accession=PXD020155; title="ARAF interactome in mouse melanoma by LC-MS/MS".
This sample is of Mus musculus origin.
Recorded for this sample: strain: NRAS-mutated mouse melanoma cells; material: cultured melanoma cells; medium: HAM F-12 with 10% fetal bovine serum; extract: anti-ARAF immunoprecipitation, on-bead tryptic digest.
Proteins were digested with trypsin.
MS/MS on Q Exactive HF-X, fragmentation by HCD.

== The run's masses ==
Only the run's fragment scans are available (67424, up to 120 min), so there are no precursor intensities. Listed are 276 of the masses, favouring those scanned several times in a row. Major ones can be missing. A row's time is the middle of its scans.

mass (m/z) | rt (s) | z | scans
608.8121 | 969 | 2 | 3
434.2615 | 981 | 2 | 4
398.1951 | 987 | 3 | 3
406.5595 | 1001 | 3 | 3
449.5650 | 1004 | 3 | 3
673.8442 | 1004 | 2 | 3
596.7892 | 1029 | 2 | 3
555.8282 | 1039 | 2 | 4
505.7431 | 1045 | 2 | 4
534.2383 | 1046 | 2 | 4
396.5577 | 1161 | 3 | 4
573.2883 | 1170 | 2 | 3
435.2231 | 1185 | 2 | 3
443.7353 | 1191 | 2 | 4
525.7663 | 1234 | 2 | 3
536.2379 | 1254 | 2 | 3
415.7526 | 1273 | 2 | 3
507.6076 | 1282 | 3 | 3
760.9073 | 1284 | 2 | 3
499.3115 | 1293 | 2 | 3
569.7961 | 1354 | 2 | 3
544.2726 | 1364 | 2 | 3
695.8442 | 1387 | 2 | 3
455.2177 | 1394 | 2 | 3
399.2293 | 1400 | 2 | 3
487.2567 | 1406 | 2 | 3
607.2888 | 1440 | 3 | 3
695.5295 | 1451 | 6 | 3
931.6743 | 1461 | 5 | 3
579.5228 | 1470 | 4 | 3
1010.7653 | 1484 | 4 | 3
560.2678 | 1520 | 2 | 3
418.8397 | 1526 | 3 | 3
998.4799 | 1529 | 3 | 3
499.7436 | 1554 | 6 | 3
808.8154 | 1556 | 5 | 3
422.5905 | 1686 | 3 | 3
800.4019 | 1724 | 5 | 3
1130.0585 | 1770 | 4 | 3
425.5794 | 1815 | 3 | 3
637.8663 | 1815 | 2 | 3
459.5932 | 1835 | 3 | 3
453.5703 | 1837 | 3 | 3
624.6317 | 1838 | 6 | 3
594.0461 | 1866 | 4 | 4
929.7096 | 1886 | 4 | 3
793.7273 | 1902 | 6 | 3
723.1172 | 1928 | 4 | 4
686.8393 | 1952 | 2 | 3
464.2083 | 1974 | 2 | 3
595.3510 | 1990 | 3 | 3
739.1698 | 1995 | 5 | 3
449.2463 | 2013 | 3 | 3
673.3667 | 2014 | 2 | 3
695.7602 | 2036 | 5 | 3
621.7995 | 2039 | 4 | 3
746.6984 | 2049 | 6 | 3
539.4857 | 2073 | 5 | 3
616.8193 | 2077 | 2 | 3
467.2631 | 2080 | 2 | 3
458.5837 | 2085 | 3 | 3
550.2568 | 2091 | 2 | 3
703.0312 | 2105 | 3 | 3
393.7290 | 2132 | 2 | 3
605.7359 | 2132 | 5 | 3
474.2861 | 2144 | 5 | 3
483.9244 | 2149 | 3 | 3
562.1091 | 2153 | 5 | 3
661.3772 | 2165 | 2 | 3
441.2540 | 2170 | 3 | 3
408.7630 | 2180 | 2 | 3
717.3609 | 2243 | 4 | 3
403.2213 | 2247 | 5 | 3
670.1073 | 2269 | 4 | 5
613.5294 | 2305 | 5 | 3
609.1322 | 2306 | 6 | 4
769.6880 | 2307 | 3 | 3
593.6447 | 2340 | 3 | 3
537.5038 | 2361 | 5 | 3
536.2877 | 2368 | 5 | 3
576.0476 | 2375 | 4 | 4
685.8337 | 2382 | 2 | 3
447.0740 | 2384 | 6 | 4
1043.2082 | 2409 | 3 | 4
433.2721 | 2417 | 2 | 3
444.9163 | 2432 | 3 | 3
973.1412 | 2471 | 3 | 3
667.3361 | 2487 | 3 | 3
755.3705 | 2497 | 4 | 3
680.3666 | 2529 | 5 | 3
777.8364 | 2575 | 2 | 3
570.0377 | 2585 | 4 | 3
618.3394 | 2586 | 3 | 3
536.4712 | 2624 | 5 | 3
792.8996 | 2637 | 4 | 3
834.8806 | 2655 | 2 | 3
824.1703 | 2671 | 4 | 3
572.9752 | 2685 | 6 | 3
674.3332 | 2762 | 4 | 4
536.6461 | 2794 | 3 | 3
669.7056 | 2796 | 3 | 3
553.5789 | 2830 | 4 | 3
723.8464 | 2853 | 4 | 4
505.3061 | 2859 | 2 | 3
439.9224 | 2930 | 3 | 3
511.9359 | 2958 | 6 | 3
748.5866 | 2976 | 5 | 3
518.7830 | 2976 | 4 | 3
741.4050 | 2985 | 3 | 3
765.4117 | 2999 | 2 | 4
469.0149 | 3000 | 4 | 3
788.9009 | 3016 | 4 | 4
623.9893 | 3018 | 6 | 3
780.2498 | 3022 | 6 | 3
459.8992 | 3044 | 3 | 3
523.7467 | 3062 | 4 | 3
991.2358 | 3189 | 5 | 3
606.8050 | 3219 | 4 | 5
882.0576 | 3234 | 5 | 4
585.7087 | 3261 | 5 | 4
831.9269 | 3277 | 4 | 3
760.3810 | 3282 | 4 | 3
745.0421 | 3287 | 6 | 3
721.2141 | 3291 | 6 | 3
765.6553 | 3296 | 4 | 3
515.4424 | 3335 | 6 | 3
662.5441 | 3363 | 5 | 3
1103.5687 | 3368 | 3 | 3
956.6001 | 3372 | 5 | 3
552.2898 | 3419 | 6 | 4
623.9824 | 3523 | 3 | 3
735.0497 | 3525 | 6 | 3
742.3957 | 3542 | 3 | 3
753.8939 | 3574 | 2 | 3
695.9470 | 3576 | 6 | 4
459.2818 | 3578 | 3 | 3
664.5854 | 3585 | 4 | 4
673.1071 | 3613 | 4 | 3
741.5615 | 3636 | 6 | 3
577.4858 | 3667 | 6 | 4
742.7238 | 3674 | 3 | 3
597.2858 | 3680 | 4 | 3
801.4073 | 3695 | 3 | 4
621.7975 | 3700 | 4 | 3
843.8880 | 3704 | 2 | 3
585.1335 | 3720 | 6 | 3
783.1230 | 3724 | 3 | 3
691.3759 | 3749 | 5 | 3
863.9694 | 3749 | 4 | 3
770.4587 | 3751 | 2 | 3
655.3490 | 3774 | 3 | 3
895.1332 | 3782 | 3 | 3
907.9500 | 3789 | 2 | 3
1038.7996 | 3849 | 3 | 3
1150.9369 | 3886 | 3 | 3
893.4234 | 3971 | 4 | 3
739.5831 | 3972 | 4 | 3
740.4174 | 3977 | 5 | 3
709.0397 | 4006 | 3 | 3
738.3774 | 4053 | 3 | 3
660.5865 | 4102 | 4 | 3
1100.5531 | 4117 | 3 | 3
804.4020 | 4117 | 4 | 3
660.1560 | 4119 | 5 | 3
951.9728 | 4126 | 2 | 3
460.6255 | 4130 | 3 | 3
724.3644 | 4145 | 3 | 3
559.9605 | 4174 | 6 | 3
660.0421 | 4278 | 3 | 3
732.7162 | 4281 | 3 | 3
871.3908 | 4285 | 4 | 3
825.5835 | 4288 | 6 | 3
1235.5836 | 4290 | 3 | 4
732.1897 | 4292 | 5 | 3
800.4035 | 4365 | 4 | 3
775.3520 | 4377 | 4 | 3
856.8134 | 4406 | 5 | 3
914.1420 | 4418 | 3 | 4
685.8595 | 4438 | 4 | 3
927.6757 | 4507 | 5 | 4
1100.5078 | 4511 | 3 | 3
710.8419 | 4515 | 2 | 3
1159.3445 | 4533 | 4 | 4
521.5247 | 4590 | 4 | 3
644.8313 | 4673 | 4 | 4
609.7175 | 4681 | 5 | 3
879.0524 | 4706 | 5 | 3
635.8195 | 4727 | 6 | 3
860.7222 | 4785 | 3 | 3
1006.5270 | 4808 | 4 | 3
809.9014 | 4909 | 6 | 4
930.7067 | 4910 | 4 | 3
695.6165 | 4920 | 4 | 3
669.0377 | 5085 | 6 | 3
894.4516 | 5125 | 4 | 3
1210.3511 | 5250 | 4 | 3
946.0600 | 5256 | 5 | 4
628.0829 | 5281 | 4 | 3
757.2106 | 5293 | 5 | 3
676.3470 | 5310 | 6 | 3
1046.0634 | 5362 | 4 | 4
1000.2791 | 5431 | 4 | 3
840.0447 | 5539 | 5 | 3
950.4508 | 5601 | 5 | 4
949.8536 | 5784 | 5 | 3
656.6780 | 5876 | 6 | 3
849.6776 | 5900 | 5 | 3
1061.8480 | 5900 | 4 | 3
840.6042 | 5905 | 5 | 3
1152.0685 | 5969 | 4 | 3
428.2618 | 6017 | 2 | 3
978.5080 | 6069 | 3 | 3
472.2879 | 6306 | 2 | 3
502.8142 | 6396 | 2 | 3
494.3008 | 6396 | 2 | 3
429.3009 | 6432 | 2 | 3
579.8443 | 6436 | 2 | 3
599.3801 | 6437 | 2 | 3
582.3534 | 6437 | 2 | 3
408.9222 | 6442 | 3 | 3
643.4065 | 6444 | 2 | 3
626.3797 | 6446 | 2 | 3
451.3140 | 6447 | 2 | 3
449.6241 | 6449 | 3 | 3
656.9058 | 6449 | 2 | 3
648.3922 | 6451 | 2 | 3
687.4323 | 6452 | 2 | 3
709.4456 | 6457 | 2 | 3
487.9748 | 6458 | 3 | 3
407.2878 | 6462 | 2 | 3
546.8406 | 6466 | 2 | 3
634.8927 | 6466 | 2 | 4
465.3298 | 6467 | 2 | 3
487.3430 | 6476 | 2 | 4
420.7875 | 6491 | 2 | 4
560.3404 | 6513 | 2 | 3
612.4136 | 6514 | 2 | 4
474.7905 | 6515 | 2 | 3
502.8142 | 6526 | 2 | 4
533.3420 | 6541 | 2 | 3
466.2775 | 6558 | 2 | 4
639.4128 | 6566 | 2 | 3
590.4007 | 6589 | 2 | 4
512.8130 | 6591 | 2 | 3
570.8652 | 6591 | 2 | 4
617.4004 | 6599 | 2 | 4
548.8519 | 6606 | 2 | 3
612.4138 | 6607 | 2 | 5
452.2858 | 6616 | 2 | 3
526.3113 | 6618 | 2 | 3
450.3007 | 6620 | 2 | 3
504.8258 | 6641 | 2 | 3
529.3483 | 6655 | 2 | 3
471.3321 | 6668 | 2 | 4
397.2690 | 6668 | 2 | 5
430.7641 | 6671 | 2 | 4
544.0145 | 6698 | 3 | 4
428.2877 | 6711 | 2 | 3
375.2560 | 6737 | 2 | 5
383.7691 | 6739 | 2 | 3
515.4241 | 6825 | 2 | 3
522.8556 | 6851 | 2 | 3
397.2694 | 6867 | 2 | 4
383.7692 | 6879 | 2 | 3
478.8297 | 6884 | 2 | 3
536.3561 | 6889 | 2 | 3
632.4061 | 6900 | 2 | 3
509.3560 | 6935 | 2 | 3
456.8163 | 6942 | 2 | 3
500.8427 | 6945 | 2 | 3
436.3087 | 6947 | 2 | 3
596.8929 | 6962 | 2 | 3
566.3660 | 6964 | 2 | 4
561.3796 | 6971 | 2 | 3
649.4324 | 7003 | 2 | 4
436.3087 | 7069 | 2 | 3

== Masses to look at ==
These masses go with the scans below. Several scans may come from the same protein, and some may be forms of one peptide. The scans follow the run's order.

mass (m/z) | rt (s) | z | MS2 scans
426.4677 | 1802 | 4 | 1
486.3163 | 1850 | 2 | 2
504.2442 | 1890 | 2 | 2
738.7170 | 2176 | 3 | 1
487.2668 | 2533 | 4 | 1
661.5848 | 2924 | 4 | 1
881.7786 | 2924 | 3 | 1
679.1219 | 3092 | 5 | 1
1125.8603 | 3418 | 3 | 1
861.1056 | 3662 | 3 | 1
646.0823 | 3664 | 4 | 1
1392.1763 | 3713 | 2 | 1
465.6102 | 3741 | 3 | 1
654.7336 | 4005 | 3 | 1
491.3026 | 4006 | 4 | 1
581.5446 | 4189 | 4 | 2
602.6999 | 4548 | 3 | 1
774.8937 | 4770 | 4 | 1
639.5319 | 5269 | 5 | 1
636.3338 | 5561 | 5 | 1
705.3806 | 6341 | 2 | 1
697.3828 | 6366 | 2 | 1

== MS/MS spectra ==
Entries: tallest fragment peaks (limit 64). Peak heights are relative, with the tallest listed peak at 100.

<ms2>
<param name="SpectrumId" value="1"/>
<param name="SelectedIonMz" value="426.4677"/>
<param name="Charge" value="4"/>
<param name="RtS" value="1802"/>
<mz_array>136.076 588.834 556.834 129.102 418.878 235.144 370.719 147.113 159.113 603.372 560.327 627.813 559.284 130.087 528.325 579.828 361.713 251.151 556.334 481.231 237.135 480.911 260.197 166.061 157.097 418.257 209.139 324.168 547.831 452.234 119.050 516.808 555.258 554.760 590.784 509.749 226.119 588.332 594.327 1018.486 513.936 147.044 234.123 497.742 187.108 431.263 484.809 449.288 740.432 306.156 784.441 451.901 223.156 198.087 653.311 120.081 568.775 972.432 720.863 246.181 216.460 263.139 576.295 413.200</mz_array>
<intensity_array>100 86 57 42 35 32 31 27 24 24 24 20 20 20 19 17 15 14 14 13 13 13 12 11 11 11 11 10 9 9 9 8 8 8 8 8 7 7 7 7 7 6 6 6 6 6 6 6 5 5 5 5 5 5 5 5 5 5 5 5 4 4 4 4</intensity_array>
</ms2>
Peak annotations:
* 147.11 = y1 +K
* 431.26 = y4 +LGN
* 452.23 = y8 2+
* 1018.49 = y9 +D
* 509.75 = y9 2+
* 559.28 = y10 2+ +V
* 627.81 = y11 2+ +H
* 418.88 = y11 3+
* 451.90 = y12 3+ +V
* 720.86 = y13 2+ +S
* 480.91 = y13 3+
* 513.94 = y14 3+ +V
* 263.14 = b2 +YV
* 129.10 = y1-H2O
* 130.09 = y1-NH3
* 235.14 = a2
* 306.16 = int(SVH-H2O)
* 324.17 = int(SVH)
* 136.08 = imm Y
Sequence: YVSVHVDNSRDLGNK, near certain

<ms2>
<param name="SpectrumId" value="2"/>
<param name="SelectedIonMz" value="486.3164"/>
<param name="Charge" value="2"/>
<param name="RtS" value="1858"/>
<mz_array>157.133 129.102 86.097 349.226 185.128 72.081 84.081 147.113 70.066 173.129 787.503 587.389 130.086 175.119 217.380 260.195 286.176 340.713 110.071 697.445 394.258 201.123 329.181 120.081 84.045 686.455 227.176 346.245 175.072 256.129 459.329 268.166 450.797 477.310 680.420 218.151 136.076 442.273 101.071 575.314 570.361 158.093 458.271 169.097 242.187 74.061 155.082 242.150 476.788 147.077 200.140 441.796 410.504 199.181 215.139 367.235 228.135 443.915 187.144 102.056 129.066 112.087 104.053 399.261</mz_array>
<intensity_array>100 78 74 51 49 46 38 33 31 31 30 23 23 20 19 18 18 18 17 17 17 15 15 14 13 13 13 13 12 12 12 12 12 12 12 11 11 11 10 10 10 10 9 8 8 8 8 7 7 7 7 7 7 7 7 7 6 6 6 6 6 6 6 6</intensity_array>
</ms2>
Peak annotations:
* 147.11 = y1 +K
* 218.15 = y2 +A
* 346.25 = y3 +K
* 459.33 = y4 +L
* 587.39 = y5 +Q
* 686.46 = y6 +V
* 787.50 = y7 +T
* 394.26 = y7 2+
* 450.80 = y8 2+ +L
* 185.13 = b2 +AL
* 286.18 = b3 +T
* 129.10 = y1-H2O
* 130.09 = y1-NH3
* 200.14 = y2-H2O
* 201.12 = y2-NH3
* 570.36 = y5-NH3
* 441.80 = y8-H2O 2+
* 268.17 = b3-H2O
* 367.24 = b4-H2O
* 157.13 = a2
* 477.31 = p-H2O 2+
* 187.14 = int(LT-CO)
* 215.14 = int(LT)
* 228.14 = int(VQ)
* 242.15 = int(QL)
* 242.19 = int(LK)
* 329.18 = int(TVQ)
* 72.08 = imm V
* 74.06 = imm T
* 84.05 = imm Q-NH3
* 84.08 = imm K-NH3
* 86.10 = imm L/I
* 101.07 = imm Q
Sequence: ALTVQLKAK, near certain

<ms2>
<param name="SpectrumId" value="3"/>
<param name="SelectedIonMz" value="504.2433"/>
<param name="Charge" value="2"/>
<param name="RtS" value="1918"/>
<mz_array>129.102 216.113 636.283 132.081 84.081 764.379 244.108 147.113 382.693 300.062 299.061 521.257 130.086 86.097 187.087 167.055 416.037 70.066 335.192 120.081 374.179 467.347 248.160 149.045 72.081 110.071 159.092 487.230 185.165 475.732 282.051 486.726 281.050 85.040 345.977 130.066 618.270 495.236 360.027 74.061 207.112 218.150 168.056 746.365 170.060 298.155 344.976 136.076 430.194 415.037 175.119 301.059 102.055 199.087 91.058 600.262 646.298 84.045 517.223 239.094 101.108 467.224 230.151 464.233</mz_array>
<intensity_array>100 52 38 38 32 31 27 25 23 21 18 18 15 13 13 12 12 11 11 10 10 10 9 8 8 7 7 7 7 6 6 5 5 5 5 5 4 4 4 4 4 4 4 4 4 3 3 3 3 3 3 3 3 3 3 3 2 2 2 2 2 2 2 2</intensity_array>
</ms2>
Peak annotations:
* 147.11 = y1 +K
* 248.16 = y2 +T
* 335.19 = y3 +S
* 464.23 = y4 +E
* 521.26 = y5 +G
* 636.28 = y6 +D
* 764.38 = y7 +K
* 382.69 = y7 2+
* 475.73 = y8 2+ +W
* 244.11 = b2 +GW
* 487.23 = b4 +KD
* 129.10 = y1-H2O
* 130.09 = y1-NH3
* 230.15 = y2-H2O
* 618.27 = y6-H2O
* 746.37 = y7-H2O
* 374.18 = y7-NH3 2+
* 467.22 = y8-NH3 2+
* 216.11 = a2
* 495.24 = p-H2O 2+
* 430.19 = int(KDGE)
* 74.06 = imm T
* 84.05 = imm E-H2O
* 84.08 = imm K-NH3
* 101.11 = imm K
* 102.06 = imm E
* 159.09 = imm W
Sequence: GWKDGESTK, near certain

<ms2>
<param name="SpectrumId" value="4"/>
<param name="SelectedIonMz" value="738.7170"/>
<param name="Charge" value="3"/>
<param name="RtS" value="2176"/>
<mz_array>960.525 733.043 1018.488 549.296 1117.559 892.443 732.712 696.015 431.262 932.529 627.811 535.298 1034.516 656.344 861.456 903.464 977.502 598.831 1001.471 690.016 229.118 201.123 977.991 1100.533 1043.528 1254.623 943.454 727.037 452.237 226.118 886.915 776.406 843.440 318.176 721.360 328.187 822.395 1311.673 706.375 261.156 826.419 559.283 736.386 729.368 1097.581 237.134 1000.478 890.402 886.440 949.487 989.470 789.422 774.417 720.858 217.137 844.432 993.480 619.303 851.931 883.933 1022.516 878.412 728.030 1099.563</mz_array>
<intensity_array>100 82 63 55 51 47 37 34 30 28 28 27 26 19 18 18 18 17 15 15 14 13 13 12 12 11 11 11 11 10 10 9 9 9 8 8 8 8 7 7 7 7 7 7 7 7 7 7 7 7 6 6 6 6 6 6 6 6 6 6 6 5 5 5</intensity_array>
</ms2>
Relative to scan 1, the neutral mass is about 511.29 Da heavier. Shared peaks include that scan's y4, y8 2+, y9, y10 2+, y11 2+ and y13 2+. Shifted by that mass: scan 1's b2 to 774.42 (b7 here).
Peak annotations:
* 261.16 = y2 +NK
* 318.18 = y3 +G
* 431.26 = y4 +L
* 789.42 = y7 +SRD
* 903.46 = y8 +N
* 452.24 = y8 2+
* 1018.49 = y9 +D
* 1117.56 = y10 +V
* 559.28 = y10 2+
* 1254.62 = y11 +H
* 627.81 = y11 2+
* 720.86 = y13 2+ +SV
* 851.93 = y15 2+ +YV
* 1022.52 = y18 2+ +NAR
* 774.42 = b7
* 861.46 = b8 +S
* 960.53 = b9 +V
* 1097.58 = b10 +H
* 549.30 = b10 2+
* 598.83 = b11 2+ +V
* 1311.67 = b12 +D
* 656.34 = b12 2+
* 892.44 = b16 2+
* 977.50 = b18 2+ +LG
* 1034.52 = b19 2+ +N
* 886.44 = y8-NH3
* 1000.48 = y9-H2O
* 1001.47 = y9-NH3
* 1099.56 = y10-H2O
* 1100.53 = y10-NH3
* 619.30 = y11-NH3 2+
* 843.44 = b8-H2O
* 844.43 = b8-NH3
* 826.42 = b15-NH3 2+
* 883.93 = b16-NH3 2+
* 932.53 = a9
* 732.71 = p-H2O 3+
* 733.04 = p-NH3 3+
* 201.12 = int(DL-CO)
* 229.12 = int(DL)
* 237.13 = int(VH)
* 721.36 = y13 2+ isotope
Sequence: GINARYVSVHVDNSRDLGNK, near certain

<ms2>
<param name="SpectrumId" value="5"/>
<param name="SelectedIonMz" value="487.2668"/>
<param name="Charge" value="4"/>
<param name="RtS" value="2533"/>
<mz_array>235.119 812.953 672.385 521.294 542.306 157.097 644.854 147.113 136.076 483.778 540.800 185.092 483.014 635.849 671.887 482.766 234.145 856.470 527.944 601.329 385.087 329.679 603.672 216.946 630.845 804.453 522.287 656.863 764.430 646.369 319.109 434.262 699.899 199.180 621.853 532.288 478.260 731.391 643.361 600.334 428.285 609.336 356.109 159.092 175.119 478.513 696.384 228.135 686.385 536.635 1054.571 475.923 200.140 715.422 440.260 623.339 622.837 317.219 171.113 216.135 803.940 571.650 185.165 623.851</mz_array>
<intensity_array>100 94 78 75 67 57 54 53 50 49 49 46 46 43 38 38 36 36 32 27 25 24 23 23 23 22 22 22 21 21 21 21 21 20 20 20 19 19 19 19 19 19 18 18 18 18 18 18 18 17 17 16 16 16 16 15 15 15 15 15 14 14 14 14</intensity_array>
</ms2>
Peak annotations:
* 147.11 = y1 +K
* 234.15 = y2 +S
* 434.26 = y4 +SL
* 521.29 = y5 +S
* 329.68 = y6 2+ +H
* 643.36 = y12 2+
* 699.90 = y13 2+ +L
* 764.43 = y14 2+ +E
* 812.95 = y15 2+ +P
* 542.31 = y15 3+
* 856.47 = y16 2+ +S
* 603.67 = y17 3+ +P
* 235.12 = b2 +HP
* 609.34 = b11 2+
* 644.85 = b12 2+ +A
* 475.92 = b13 3+ +H
* 216.14 = y2-H2O
* 803.94 = y15-H2O 2+
* 600.33 = b11-H2O 2+
* 635.85 = b12-H2O 2+
* 482.77 = p-H2O 4+
* 483.01 = p-NH3 4+
* 157.10 = int(PS-CO)
* 185.09 = int(PS)
Sequence: HPSPELSRLISAHSSLSK, near certain

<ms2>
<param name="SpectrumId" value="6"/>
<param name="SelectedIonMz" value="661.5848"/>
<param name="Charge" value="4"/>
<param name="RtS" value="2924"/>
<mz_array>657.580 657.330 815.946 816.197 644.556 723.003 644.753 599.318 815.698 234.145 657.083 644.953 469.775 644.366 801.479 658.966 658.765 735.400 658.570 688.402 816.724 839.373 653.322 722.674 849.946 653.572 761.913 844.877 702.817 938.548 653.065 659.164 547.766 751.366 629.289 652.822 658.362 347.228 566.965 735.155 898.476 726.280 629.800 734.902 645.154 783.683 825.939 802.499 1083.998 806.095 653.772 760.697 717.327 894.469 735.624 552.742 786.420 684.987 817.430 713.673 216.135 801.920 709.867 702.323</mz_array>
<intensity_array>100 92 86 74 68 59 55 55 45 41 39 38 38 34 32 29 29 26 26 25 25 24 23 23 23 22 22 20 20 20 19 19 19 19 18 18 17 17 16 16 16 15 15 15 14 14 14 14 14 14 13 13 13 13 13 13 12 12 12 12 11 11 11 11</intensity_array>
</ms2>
Peak annotations:
* 234.15 = y2 +SK
* 347.23 = y3 +L
* 688.40 = y6 +NNI
* 801.48 = y7 +I
* 938.55 = y8 +H
* 469.78 = y8 2+
* 761.91 = y13 2+
* 825.94 = y14 2+ +Q
* 894.47 = y15 2+ +H
* 216.14 = y2-H2O
* 709.87 = y12-NH3 2+
* 817.43 = y14-NH3 2+
* 726.28 = b6-NH3
* 839.37 = b7-NH3
* 552.74 = b9-NH3 2+
* 702.32 = b12-H2O 2+
* 702.82 = b12-NH3 2+
* 844.88 = b14-NH3 2+
* 1084.00 = b18-NH3 2+
* 657.08 = p-H2O 4+
* 657.33 = p-NH3 4+
* 657.58 = p-NH3 4+ isotope
Sequence: QSDHQFLHQSNVFHHINNILSK, very likely

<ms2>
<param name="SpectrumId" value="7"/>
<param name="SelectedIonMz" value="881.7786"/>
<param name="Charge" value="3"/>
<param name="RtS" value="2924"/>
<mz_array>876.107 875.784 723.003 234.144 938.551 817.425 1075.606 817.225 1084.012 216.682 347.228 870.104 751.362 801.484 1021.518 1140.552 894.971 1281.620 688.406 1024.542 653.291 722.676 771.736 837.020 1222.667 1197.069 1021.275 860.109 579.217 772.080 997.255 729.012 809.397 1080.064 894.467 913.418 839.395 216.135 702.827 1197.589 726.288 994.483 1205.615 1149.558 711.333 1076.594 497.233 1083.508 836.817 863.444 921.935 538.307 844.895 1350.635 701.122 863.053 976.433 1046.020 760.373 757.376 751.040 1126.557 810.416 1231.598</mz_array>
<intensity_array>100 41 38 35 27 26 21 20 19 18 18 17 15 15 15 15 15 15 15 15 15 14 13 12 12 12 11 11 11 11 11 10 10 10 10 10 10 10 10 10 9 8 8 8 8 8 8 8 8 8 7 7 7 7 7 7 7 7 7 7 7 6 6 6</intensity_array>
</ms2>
Same neutral mass as scan 6, at another charge and at about the same time. The peaks in common include that scan's y2, y3, y6, y7, y8 and y15 2+.
Peak annotations:
* 234.14 = y2 +SK
* 347.23 = y3 +L
* 688.41 = y6 +NNI
* 801.48 = y7 +I
* 938.55 = y8 +H
* 1075.61 = y9 +H
* 538.31 = y9 2+
* 1222.67 = y10 +F
* 894.47 = y15 2+
* 1024.54 = y17 2+ +FL
* 771.74 = y19 3+ +HQ
* 497.23 = b8 2+
* 711.33 = b12 2+
* 921.94 = b15 2+ +FHH
* 1205.62 = b20 2+
* 216.14 = y2-H2O
* 817.43 = y14-NH3 2+
* 1080.06 = y18-NH3 2+
* 579.22 = b5-NH3
* 726.29 = b6-NH3
* 976.43 = b8-NH3
* 653.29 = b11-NH3 2+
* 702.83 = b12-NH3 2+
* 844.90 = b14-NH3 2+
* 913.42 = b15-NH3 2+
* 1083.51 = b18-H2O 2+
* 1084.01 = b18-NH3 2+
* 1140.55 = b19-NH3 2+
* 1197.07 = b20-NH3 2+
* 875.78 = p-H2O 3+
* 876.11 = p-NH3 3+
* 894.97 = y15 2+ isotope
Sequence: QSDHQFLHQSNVFHHINNILSK, very likely

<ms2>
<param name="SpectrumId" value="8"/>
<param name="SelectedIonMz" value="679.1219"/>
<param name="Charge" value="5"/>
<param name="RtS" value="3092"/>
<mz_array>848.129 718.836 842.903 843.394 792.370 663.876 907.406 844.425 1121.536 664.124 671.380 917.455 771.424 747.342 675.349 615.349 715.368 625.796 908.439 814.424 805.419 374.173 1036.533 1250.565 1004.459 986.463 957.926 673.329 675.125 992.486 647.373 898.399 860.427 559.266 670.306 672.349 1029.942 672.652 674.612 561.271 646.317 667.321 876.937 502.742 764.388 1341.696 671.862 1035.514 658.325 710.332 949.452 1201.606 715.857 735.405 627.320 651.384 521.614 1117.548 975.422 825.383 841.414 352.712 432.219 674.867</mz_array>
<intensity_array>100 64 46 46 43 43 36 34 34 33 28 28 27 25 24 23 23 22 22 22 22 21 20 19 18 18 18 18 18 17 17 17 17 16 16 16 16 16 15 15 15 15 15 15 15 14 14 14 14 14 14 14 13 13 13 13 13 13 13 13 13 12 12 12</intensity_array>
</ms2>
Peak annotations:
* 1121.54 = y10
* 561.27 = y10 2+
* 1250.57 = y11 +E
* 625.80 = y11 2+
* 718.84 = y12 2+ +W
* 792.37 = y13 2+ +F
* 842.90 = y14 2+ +T
* 907.41 = y15 2+ +E
* 957.93 = y16 2+ +T
* 432.22 = b4
* 747.34 = b7 +PAM(+15.99)
* 374.17 = b7 2+
* 860.43 = b8 +I
* 917.46 = b9 +G
* 502.74 = b10 2+ +S
* 1117.55 = b11 +L
* 667.32 = b13 2+ +TD
* 710.33 = y12-NH3 2+
* 898.40 = y15-H2O 2+
* 843.39 = b8-NH3
* 986.46 = b10-H2O
* 1201.61 = b12-NH3
* 658.33 = b13-H2O 2+
Sequence: TSSRPAM(+15.99)IGSLTDGSTETFWESGDEDKNKTK, very likely

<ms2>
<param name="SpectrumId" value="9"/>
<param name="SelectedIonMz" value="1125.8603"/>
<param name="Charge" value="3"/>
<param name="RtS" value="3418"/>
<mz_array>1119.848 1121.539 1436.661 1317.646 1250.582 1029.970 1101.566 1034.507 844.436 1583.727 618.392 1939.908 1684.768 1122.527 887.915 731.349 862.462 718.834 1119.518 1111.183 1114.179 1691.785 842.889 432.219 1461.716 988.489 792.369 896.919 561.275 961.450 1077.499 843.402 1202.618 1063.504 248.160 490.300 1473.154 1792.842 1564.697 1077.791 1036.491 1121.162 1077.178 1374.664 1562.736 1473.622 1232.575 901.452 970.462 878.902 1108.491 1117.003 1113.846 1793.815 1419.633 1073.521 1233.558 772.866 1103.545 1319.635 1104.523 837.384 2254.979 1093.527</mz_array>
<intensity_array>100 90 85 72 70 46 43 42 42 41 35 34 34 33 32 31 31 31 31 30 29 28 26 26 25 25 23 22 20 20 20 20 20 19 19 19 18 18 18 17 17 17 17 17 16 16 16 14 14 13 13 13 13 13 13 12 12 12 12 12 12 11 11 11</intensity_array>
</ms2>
Compared with scan 8, this peptide measures about 16.01 Da lighter. Shared peaks include scan 8's b4, y10, y10 2+, y11, y12 2+, y13 2+ and y14 2+. Shifted by that mass: scan 8's b9 to 901.45.
Peak annotations:
* 248.16 = y2 +TK
* 490.30 = y4 +NK
* 618.39 = y5 +K
* 862.46 = y7 +ED
* 1034.51 = y9 +GD
* 1121.54 = y10 +S
* 561.28 = y10 2+
* 1250.58 = y11 +E
* 1436.66 = y12 +W
* 718.83 = y12 2+
* 1583.73 = y13 +F
* 792.37 = y13 2+
* 1684.77 = y14 +T
* 842.89 = y14 2+
* 1029.97 = y18 2+
* 432.22 = b4
* 731.35 = b7 +PAM
* 844.44 = b8 +I
* 901.45 = b9 +G
* 988.49 = b10 +S
* 1101.57 = b11 +L
* 1202.62 = b12 +T
* 1317.65 = b13 +D
* 1374.66 = b14 +G
* 1562.74 = b16 +ST
* 1691.79 = b17 +E
* 1792.84 = b18 +T
* 896.92 = b18 2+
* 1939.91 = b19 +F
* 970.46 = b19 2+
* 1063.50 = b20 2+ +W
* 1564.70 = b29 2+
* 1104.52 = y10-NH3
* 1232.58 = y11-H2O
* 1233.56 = y11-NH3
* 1419.63 = y12-NH3
* 772.87 = b16-H2O 2+
* 837.38 = b17-H2O 2+
* 887.92 = b18-H2O 2+
* 961.45 = b19-H2O 2+
* 1119.85 = p-H2O 3+
Sequence: TSSRPAMIGSLTDGSTETFWESGDEDKNKTK, near certain

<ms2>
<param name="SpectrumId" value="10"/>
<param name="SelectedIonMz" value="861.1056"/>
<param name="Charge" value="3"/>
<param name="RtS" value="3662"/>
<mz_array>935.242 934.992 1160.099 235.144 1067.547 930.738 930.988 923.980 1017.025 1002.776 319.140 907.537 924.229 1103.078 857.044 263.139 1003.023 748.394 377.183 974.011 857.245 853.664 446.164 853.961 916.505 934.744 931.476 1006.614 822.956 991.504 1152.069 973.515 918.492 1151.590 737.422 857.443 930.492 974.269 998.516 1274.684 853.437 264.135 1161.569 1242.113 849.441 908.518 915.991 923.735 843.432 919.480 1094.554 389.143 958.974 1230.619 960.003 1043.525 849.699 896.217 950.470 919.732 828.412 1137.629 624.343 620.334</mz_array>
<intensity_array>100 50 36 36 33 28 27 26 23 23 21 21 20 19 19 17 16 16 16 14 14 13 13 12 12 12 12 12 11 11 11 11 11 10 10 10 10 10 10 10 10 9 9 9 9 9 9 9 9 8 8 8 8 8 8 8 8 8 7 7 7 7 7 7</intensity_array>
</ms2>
Peak annotations:
* 624.34 = y5
* 737.42 = y6 +I
* 907.54 = y8 +GI
* 1006.61 = y9 +V
* 1137.63 = y10 +M
* 1274.68 = y11 +H
* 822.96 = y14 2+ +LKE
* 915.99 = y16 2+ +AD
* 973.52 = y17 2+ +D
* 1017.03 = y18 2+ +S
* 1067.55 = y19 2+ +T
* 1103.08 = y20 2+ +A
* 1160.10 = y21 2+ +N
* 263.14 = b2 +VY
* 377.18 = b3 +N
* 1094.55 = y20-NH3 2+
* 1151.59 = y21-NH3 2+
* 235.14 = a2
* 974.01 = y17 2+ isotope
Sequence: VYNATSDADLKEHMVGIIFSRSK, near certain

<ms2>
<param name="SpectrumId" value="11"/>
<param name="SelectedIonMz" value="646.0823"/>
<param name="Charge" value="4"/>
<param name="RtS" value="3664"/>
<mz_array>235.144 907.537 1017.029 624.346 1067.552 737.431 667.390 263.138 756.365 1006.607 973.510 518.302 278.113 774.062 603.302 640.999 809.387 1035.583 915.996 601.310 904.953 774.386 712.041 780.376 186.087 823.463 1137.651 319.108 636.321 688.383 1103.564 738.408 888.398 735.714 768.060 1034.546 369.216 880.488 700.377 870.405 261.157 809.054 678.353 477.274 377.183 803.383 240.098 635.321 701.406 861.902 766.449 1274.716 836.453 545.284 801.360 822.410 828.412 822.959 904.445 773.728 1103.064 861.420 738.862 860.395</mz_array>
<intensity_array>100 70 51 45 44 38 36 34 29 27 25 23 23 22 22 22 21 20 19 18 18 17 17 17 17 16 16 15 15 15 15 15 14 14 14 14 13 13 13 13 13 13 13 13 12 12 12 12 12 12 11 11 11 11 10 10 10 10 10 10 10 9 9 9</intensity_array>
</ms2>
Same neutral mass as scan 10, in a different charge state and at about the same time. Recurring here: scan 10's y9, y10, y14 2+, y16 2+, y17 2+, y18 2+, y19 2+ and y20 2+.
Peak annotations:
* 477.27 = y4
* 624.35 = y5 +F
* 737.43 = y6 +I
* 369.22 = y6 2+
* 907.54 = y8 +GI
* 1006.61 = y9 +V
* 1137.65 = y10 +M
* 1274.72 = y11 +H
* 822.96 = y14 2+ +LKE
* 880.49 = y15 2+ +D
* 916.00 = y16 2+ +A
* 973.51 = y17 2+ +D
* 1017.03 = y18 2+ +S
* 678.35 = y18 3+
* 1067.55 = y19 2+ +T
* 712.04 = y19 3+
* 1103.06 = y20 2+ +A
* 735.71 = y20 3+
* 773.73 = y21 3+ +N
* 263.14 = b2 +VY
* 377.18 = b3 +N
* 235.14 = a2
* 186.09 = int(NA)
* 278.11 = int(YN)
* 774.06 = y21 3+ isotope
* 823.46 = y14 2+ isotope
* 1103.56 = y20 2+ isotope
Sequence: VYNATSDADLKEHMVGIIFSRSK, near certain

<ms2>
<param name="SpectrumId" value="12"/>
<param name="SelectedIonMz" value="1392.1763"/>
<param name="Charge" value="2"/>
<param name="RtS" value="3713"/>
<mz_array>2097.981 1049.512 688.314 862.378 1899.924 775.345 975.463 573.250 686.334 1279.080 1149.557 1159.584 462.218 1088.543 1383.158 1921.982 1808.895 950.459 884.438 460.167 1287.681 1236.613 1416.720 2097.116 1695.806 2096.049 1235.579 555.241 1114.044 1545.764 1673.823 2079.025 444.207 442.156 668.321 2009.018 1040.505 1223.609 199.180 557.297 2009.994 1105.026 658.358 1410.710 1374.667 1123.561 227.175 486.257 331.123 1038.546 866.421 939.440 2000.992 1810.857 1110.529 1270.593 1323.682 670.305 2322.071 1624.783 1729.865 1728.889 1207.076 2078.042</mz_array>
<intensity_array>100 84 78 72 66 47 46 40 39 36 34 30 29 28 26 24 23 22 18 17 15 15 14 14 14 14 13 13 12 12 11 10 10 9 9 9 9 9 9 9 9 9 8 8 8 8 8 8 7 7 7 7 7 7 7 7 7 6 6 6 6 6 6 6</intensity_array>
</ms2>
Peak annotations:
* 462.22 = y4
* 688.31 = y6 +PE
* 775.35 = y7 +S
* 862.38 = y8 +S
* 975.46 = y9 +L
* 1088.54 = y10 +L
* 1159.58 = y11 +A
* 1287.68 = y12 +K
* 1416.72 = y13 +E
* 1545.76 = y14 +E
* 1673.82 = y15 +Q
* 1899.92 = y17 +PE
* 950.46 = y17 2+
* 2000.99 = y18 +T
* 1049.51 = y19 2+ +P
* 1114.04 = y20 2+ +E
* 1149.56 = y21 2+ +A
* 1207.08 = y22 2+ +D
* 1235.58 = y23 2+ +G
* 1279.08 = y24 2+ +S
* 227.18 = b2 +LI
* 486.26 = b5 +SGD
* 557.30 = b6 +A
* 686.33 = b7 +E
* 884.44 = b9 +PT
* 1110.53 = b11 +PE
* 1624.78 = b15
* 1695.81 = b16 +A
* 1808.90 = b17 +L
* 1921.98 = b18 +L
* 2009.02 = b19 +S
* 2096.05 = b20 +S
* 444.21 = y4-H2O
* 573.25 = y5-H2O
* 670.31 = y6-H2O
* 1040.51 = y19-H2O 2+
* 1105.03 = y20-H2O 2+
* 1270.59 = y24-NH3 2+
* 668.32 = b7-H2O
* 866.42 = b9-H2O
* 2078.04 = b20-H2O
* 2079.03 = b20-NH3
* 199.18 = a2
* 1383.16 = p-H2O 2+
* 331.12 = int(SGDA)
Sequence: LISGDAEPTPEQEEKALLSSPEGEEK, near certain

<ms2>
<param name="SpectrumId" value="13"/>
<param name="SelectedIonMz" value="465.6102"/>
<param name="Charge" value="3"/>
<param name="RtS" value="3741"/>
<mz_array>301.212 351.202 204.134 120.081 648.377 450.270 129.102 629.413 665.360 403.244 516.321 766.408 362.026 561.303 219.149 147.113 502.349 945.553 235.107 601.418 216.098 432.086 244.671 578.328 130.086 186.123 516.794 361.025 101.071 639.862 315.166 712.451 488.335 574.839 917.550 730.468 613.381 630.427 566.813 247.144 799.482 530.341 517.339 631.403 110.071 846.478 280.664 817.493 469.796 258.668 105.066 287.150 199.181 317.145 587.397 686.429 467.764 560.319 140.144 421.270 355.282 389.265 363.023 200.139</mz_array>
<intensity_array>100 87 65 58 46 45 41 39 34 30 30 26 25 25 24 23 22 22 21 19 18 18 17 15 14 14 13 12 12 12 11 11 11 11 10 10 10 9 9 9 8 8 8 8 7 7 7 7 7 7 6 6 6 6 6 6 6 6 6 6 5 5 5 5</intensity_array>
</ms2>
Peak annotations:
* 147.11 = y1 +K
* 204.13 = y2 +G
* 351.20 = y3 +F
* 450.27 = y4 +V
* 578.33 = y5 +Q
* 665.36 = y6 +S
* 766.41 = y7 +T
* 574.84 = y10 2+ +RLI
* 648.38 = y11 2+ +F
* 247.14 = b2 +VF
* 403.24 = b3 +R
* 258.67 = b4 2+ +L
* 629.41 = b5 +I
* 817.49 = b7 +TS
* 945.55 = b8 +Q
* 129.10 = y1-H2O
* 130.09 = y1-NH3
* 186.12 = y2-H2O
* 561.30 = y5-NH3
* 639.86 = y11-NH3 2+
* 712.45 = b6-H2O
* 799.48 = b7-H2O
* 219.15 = a2
* 601.42 = a5
* 917.55 = a8
* 216.10 = int(SQ)
* 315.17 = int(SQV)
* 317.15 = int(TSQ)
* 530.34 = int(FRLI)
* 101.07 = imm Q
* 120.08 = imm F
Sequence: VFRLITSQVFGK, near certain

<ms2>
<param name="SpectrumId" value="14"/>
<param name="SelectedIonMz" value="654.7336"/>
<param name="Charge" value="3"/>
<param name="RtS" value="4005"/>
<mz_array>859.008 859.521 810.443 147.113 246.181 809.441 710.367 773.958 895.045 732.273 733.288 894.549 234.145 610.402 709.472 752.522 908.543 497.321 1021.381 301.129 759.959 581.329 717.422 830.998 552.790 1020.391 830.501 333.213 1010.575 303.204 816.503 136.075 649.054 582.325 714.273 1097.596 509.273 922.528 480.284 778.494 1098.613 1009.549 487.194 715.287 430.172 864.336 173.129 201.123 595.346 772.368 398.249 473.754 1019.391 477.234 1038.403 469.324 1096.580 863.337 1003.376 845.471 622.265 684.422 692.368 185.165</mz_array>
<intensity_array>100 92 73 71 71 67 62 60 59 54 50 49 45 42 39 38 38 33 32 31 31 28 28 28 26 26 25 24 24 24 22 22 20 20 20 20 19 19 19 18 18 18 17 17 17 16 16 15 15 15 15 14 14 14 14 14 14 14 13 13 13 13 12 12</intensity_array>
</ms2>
Peak annotations:
* 147.11 = y1 +K
* 246.18 = y2 +V
* 303.20 = y3 +G
* 684.42 = y13 2+
* 717.42 = b13 2+
* 773.96 = b14 2+ +I
* 830.50 = b15 2+ +I
* 859.01 = b16 2+ +G
* 908.54 = b17 2+ +V
* 894.55 = y17-H2O 2+
* 649.05 = p-NH3 3+
* 831.00 = b15 2+ isotope
* 895.05 = y17-H2O 2+ isotope
Sequence: RVLPEVTPNRLASIIGVK, very likely
Looks chimeric with: YHESSQMSSLVETFVSK [z=3] - y2 234.15, b2 301.13, y3 333.21, b3 430.17, y4 480.28, y5 581.33, y6 710.37, y7 809.44, b7 863.34, y8 922.53

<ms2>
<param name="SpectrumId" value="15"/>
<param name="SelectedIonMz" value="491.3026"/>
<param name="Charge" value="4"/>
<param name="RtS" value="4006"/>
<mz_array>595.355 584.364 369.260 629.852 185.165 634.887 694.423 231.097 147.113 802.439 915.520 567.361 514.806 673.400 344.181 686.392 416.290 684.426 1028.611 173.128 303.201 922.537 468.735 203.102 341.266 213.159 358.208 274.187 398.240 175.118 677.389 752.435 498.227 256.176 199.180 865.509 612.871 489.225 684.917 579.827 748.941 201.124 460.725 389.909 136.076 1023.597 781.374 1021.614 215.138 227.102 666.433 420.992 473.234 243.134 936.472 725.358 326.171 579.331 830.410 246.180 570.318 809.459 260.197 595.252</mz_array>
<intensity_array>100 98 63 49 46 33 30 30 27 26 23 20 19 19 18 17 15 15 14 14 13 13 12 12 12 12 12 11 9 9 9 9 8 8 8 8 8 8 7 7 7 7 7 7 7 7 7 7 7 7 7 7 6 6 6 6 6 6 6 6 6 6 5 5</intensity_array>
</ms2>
Same neutral mass as scan 14, in a different charge state and at about the same time. The peaks in common include scan 14's y1, y2, y3 and y13 2+.
Peak annotations:
* 147.11 = y1 +K
* 246.18 = y2 +V
* 303.20 = y3 +G
* 416.29 = y4 +I
* 584.36 = y11 2+
* 389.91 = y11 3+
* 634.89 = y12 2+ +T
* 684.43 = y13 2+ +V
* 748.94 = y14 2+ +E
* 256.18 = b2 +RV
* 369.26 = b3 +L
* 595.36 = b5 +PE
* 694.42 = b6 +V
* 398.24 = b7 2+ +T
* 677.39 = b6-NH3
* 341.27 = a3
* 567.36 = a5
* 666.43 = a6
* 173.13 = int(VT-CO)
* 185.17 = int(VL-CO)
* 201.12 = int(VT)
* 213.16 = int(VL)
* 227.10 = int(PE)
* 326.17 = int(PEV)
Sequence: RVLPEVTPNRLASIIGVK, near certain

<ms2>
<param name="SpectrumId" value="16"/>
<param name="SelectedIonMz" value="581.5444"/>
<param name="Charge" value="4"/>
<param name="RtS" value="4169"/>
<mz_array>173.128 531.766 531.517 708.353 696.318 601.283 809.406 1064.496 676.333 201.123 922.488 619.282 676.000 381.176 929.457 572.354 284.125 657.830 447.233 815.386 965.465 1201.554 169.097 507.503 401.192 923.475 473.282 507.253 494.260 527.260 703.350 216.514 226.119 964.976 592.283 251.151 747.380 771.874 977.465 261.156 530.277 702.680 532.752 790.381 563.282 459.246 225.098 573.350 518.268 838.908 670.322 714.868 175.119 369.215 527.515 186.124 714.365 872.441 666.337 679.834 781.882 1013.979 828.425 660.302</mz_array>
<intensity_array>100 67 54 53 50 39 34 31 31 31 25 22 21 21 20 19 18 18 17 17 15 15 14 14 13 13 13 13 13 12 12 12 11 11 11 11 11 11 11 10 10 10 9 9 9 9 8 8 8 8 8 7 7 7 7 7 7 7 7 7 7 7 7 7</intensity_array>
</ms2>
Peak annotations:
* 261.16 = y2 +NK
* 447.23 = y3 +W
* 619.28 = y5 +GD
* 747.38 = y6 +K
* 977.47 = y8 +TE
* 1064.50 = y9 +S
* 532.75 = y9 2+
* 1201.55 = y10 +H
* 601.28 = y10 2+
* 401.19 = y10 3+
* 657.83 = y11 2+ +I
* 714.37 = y12 2+ +I
* 771.87 = y13 2+ +D
* 815.39 = y14 2+ +S
* 929.46 = y16 2+ +DI
* 964.98 = y17 2+ +A
* 676.00 = y18 3+ +P
* 507.25 = y18 4+
* 708.35 = y19 3+ +P
* 531.52 = y19 4+
* 201.12 = b2 +SL
* 592.28 = y10-H2O 2+
* 563.28 = b6-H2O
* 872.44 = b17-H2O 2+
* 173.13 = a2
* 169.10 = int(PA)
* 186.12 = int(KG)
* 225.10 = int(HS)
* 251.15 = int(IH)
* 284.13 = int(PAD)
* 381.18 = int(PPAD)
* 494.26 = int(PPADI)
* 507.50 = y18 4+ isotope
* 531.77 = y19 4+ isotope
* 676.33 = y18 3+ isotope
* 714.87 = y12 2+ isotope
Sequence: SLPPADISDIIHSTEKGDWNK, near certain

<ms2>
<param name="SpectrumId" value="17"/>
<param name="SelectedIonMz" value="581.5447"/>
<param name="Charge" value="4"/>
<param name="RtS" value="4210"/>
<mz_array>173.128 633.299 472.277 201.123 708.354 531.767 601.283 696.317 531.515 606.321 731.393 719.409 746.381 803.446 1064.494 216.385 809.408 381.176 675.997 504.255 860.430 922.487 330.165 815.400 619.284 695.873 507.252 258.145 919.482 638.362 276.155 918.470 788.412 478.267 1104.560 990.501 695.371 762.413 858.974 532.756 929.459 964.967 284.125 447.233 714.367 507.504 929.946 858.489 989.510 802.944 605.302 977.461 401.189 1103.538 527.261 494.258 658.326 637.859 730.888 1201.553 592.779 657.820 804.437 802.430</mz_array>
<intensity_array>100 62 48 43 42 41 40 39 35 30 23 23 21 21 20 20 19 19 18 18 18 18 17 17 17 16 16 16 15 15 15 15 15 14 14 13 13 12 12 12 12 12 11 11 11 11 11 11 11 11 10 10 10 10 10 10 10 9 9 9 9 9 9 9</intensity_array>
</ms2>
Same precursor as scan 16. The peaks in common include scan 16's y12 2+, y14 2+, y16 2+, y17 2+, y18 3+, y18 4+, y19 3+ and y19 4+.
Peak annotations:
* 447.23 = y3 +WNK
* 619.28 = y5 +GD
* 977.46 = y8 +TEK
* 1064.49 = y9 +S
* 532.76 = y9 2+
* 1201.55 = y10 +H
* 601.28 = y10 2+
* 401.19 = y10 3+
* 657.82 = y11 2+ +I
* 714.37 = y12 2+ +I
* 815.40 = y14 2+ +SD
* 929.46 = y16 2+ +DI
* 964.97 = y17 2+ +A
* 676.00 = y18 3+ +P
* 507.25 = y18 4+
* 708.35 = y19 3+ +P
* 531.52 = y19 4+
* 201.12 = b2 +SL
* 592.78 = y10-NH3 2+
* 929.95 = b18-H2O 2+
* 173.13 = a2
* 284.13 = int(PAD)
* 381.18 = int(PPAD)
* 494.26 = int(PPADI)
* 507.50 = y18 4+ isotope
* 531.77 = y19 4+ isotope
* 658.33 = y11 2+ isotope
Sequence: SLPPADISDIIHSTEKGDWNK, near certain
Looks chimeric with: ARFEELNADLFRGTLDPVEK [z=4] - y2 276.16, y4 472.28, b4 504.26, b5 633.30, b6 746.38, b7 860.43

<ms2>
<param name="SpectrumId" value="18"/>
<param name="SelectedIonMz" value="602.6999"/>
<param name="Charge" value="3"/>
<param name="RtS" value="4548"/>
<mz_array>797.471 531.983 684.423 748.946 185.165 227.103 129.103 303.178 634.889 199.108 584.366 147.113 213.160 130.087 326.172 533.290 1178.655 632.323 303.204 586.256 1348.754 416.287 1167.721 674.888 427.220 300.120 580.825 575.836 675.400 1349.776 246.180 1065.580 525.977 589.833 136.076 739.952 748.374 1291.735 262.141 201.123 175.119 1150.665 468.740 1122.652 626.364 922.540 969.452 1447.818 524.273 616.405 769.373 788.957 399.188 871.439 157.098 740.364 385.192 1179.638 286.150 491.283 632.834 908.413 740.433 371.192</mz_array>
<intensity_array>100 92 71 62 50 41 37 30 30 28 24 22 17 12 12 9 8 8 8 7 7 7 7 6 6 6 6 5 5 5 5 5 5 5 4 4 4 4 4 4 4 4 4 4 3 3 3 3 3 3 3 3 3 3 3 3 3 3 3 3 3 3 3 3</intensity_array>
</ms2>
Against scan 14, the neutral mass is about 156.10 Da lighter. Shared peaks include that scan's y1, y2, y3 and y13 2+.
Peak annotations:
* 147.11 = y1 +K
* 246.18 = y2 +V
* 303.20 = y3 +G
* 416.29 = y4 +I
* 616.41 = y6 +SI
* 1167.72 = y11
* 584.37 = y11 2+
* 634.89 = y12 2+ +T
* 684.42 = y13 2+ +V
* 748.95 = y14 2+ +E
* 797.47 = y15 2+ +P
* 531.98 = y15 3+
* 213.16 = b2 +VL
* 129.10 = y1-H2O
* 130.09 = y1-NH3
* 740.43 = y14-NH3 2+
* 788.96 = y15-NH3 2+
* 185.17 = a2
* 157.10 = int(GV)
* 199.11 = int(TP)
* 201.12 = int(VT)
* 227.10 = int(PE)
* 326.17 = int(PEV)
* 427.22 = int(PEVT)
* 524.27 = int(PEVTP)
Sequence: VLPEVTPNRLASIIGVK, near certain

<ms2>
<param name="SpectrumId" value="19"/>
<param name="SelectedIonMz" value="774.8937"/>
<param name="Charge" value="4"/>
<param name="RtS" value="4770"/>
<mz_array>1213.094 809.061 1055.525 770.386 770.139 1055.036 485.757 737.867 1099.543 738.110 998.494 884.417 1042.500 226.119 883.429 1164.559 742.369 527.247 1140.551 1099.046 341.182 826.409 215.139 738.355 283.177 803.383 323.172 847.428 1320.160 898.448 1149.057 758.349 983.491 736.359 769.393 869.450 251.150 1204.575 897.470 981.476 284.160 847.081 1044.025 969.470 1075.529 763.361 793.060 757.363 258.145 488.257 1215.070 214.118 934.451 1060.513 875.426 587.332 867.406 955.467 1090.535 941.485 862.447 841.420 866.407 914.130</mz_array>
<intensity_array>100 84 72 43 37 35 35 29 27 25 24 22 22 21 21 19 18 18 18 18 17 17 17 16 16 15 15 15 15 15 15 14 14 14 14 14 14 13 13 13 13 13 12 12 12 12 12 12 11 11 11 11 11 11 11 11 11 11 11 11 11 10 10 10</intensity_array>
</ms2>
Peak annotations:
* 1042.50 = y16 2+
* 1099.05 = y17 2+ +I
* 1164.56 = y18 2+ +M
* 1213.09 = y19 2+ +P
* 809.06 = y19 3+
* 1320.16 = y21 2+ +TL
* 258.15 = b3 +GVT
* 1090.54 = y17-NH3 2+
* 1204.58 = y19-NH3 2+
* 341.18 = b4-H2O
* 770.39 = p-H2O 4+
* 1099.54 = y17 2+ isotope
Sequence: GVTTVTLPMIFNSSYLRRGESHWWMK, toss-up

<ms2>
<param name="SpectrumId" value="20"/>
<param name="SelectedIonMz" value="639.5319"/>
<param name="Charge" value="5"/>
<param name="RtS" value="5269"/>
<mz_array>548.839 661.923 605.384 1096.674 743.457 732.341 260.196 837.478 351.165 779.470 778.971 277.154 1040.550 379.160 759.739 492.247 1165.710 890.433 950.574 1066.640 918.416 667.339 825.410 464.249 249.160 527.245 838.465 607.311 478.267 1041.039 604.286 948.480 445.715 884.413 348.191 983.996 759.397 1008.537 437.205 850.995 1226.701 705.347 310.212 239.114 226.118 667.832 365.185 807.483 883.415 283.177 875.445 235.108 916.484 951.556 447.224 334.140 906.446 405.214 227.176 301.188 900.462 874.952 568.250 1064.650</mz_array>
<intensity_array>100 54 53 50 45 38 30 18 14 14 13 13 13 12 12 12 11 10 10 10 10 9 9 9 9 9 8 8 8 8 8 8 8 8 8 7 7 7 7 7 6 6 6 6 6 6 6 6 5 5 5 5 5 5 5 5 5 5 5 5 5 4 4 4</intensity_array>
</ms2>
Peak annotations:
* 365.19 = y3 +AM(+15.99)K
* 478.27 = y4 +I
* 607.31 = y5 +E
* 906.45 = y8 +EGL
* 825.41 = y14 2+
* 874.95 = y15 2+ +V
* 948.48 = y16 2+ +F
* 984.00 = y17 2+ +A
* 1040.55 = y18 2+ +L
* 759.40 = y20 3+ +PV
* 604.29 = b5
* 732.34 = b6 +Q
* 918.42 = b7 +W
* 301.19 = y3-CH4SO
* 916.48 = y16-CH4SO 2+
Sequence: GERNFQWPVLAFVIQHHDLEGLEIAM(+15.99)K, very likely

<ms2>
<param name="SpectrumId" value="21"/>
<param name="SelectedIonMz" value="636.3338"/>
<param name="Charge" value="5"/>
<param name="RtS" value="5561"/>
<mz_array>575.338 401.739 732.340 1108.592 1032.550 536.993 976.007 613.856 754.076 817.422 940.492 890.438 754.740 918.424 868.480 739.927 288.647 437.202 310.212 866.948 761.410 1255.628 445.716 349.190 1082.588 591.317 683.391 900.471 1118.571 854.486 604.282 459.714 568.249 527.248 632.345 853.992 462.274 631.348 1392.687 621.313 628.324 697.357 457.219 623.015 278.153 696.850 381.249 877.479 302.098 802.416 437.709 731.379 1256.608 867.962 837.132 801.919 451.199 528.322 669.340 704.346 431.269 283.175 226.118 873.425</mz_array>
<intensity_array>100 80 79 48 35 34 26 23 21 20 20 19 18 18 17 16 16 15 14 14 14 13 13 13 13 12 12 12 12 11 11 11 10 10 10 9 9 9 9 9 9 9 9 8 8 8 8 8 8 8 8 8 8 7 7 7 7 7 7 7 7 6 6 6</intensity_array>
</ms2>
Against scan 20, the neutral mass is about 15.99 Da lighter. Recurring here: scan 20's b5, b6 and b7. Shifted by that mass, divided by the ion's charge: scan 20's y3 to 349.19, y4 to 462.27, y5 to 591.32, y14 2+ to 817.42, y15 2+ to 866.95.
Peak annotations:
* 278.15 = y2 +MK
* 349.19 = y3 +A
* 462.27 = y4 +I
* 591.32 = y5 +E
* 1118.57 = y10
* 1255.63 = y11 +H
* 628.32 = y11 2+
* 1392.69 = y12 +H
* 696.85 = y12 2+
* 817.42 = y14 2+ +IQ
* 866.95 = y15 2+ +V
* 940.49 = y16 2+ +F
* 976.01 = y17 2+ +A
* 1032.55 = y18 2+ +L
* 754.08 = y20 3+ +PV
* 457.22 = b4
* 604.28 = b5 +F
* 732.34 = b6 +Q
* 918.42 = b7 +W
* 459.71 = b7 2+
* 451.20 = b7-NH3 2+
* 704.35 = a6
* 310.21 = int(PVL)
* 381.25 = int(PVLA)
* 697.36 = y12 2+ isotope
Sequence: GERNFQWPVLAFVIQHHDLEGLEIAMK, near certain

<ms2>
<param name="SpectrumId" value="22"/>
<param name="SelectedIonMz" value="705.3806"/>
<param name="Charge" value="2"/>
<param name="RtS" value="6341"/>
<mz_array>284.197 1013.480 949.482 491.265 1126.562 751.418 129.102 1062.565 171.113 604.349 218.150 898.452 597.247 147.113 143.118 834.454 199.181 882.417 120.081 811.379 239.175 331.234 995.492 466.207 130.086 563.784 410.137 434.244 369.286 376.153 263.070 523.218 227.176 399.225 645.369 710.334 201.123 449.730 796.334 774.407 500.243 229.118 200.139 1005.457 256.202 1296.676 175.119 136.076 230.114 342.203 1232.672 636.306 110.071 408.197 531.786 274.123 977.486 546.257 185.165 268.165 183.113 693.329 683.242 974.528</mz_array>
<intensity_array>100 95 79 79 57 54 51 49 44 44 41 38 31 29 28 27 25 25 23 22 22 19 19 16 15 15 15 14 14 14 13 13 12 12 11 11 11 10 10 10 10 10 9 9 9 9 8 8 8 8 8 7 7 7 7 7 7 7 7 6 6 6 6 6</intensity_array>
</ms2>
Peak annotations:
* 147.11 = y1 +K
* 218.15 = y2 +A
* 331.23 = y3 +I
* 434.24 = y4 +C
* 491.27 = y5 +G
* 604.35 = y6 +L
* 751.42 = y7 +F
* 898.45 = y8 +M(+15.99)
* 449.73 = y8 2+
* 1013.48 = y9 +D
* 1126.56 = y10 +L
* 563.78 = y10 2+
* 1296.68 = y12 +GI
* 171.11 = b2 +LG
* 284.20 = b3 +I
* 129.10 = y1-H2O
* 130.09 = y1-NH3
* 200.14 = y2-H2O
* 201.12 = y2-NH3
* 834.45 = y8-CH4SO
* 949.48 = y9-CH4SO
* 1062.57 = y10-CH4SO
* 531.79 = y10-CH4SO 2+
* 1232.67 = y12-CH4SO
* 143.12 = a2
* 256.20 = a3
* 199.18 = int(IL-CO)
* 227.18 = int(IL)
* 229.12 = int(LD)
* 263.07 = int(DM(+15.99))
* 274.12 = int(LGC)
* 342.20 = int(ILD)
* 376.15 = int(LDM(+15.99))
* 399.23 = int(GILD)
* 408.20 = int(M(+15.99)FL)
* 410.14 = int(DM(+15.99)F)
* 120.08 = imm F
Sequence: LGILDM(+15.99)FLGCIAK, near certain
Looks chimeric with: TQGNVFATDAILATLMSCTR [z=3] - y1 175.12, b2 230.11, y4 466.21, b5 500.24, y5 597.25, y6 710.33, y7 811.38, y8 882.42, b10 1005.46

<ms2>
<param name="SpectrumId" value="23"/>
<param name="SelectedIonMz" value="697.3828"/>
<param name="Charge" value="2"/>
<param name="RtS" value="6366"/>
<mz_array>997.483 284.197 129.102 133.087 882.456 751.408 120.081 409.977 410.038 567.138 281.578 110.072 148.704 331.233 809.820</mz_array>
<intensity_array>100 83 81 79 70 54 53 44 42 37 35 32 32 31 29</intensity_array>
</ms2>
Relative to scan 22, this peptide measures about 16.00 Da lighter. Recurring here: scan 22's b3 and y3. Shifted by that mass: that scan's y8 to 882.46, y9 to 997.48.
Peak annotations:
* 331.23 = y3 +IAK
* 882.46 = y8
* 997.48 = y9 +D
* 284.20 = b3 +LGI
* 129.10 = y1-H2O
* 120.08 = imm F
Sequence: LGILDMFLGCIAK, very likely

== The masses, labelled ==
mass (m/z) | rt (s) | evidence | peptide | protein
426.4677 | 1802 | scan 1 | YVSVHVDNSRDLGNK | Mycbp2
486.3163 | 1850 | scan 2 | ALTVQLKAK | Mycbp2
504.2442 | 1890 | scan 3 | GWKDGESTK | Mycbp2
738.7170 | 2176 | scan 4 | GINARYVSVHVDNSRDLGNK | Mycbp2
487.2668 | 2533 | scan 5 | HPSPELSRLISAHSSLSK | Mycbp2
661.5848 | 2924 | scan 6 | QSDHQFLHQSNVFHHINNILSK | Mycbp2
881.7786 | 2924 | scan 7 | QSDHQFLHQSNVFHHINNILSK | Mycbp2
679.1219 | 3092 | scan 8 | TSSRPAM(+15.99)IGSLTDGSTETFWESGDEDKNKTK | Mycbp2
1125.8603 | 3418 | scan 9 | TSSRPAMIGSLTDGSTETFWESGDEDKNKTK | Mycbp2
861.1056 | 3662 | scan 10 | VYNATSDADLKEHMVGIIFSRSK | Mycbp2
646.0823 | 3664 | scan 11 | VYNATSDADLKEHMVGIIFSRSK | Mycbp2
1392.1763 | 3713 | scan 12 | LISGDAEPTPEQEEKALLSSPEGEEK | Mycbp2
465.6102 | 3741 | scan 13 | VFRLITSQVFGK | Mycbp2
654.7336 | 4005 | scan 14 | RVLPEVTPNRLASIIGVK | Mycbp2
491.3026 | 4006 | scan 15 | RVLPEVTPNRLASIIGVK | Mycbp2
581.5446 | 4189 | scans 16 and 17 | SLPPADISDIIHSTEKGDWNK | Mycbp2
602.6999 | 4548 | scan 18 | VLPEVTPNRLASIIGVK | Mycbp2
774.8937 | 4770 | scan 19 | GVTTVTLPMIFNSSYLRRGESHWWMK (uncertain) | Mycbp2, if the peptide is right
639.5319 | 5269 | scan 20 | GERNFQWPVLAFVIQHHDLEGLEIAM(+15.99)K | Mycbp2
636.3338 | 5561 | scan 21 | GERNFQWPVLAFVIQHHDLEGLEIAMK | Mycbp2
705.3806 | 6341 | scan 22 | LGILDM(+15.99)FLGCIAK | Mycbp2
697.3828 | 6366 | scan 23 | LGILDMFLGCIAK | Mycbp2

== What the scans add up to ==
- Scans 1, 2, 3, 4, 5, 6, 7, 8, 9, 10, 11, 12, 13, 14, 15, 16, 17, 18, 20, 21, 22 and 23: 15 peptides of E3 ubiquitin-protein ligase MYCBP2 (Mycbp2, Q7TPH6). These scans cover residues 3588-3632, 3758-3779, 3821-3851, 3860-3879, 3942-3950, 3972-4032 and 4135-4195 of its 4749 residues. Scan 19 may belong here too.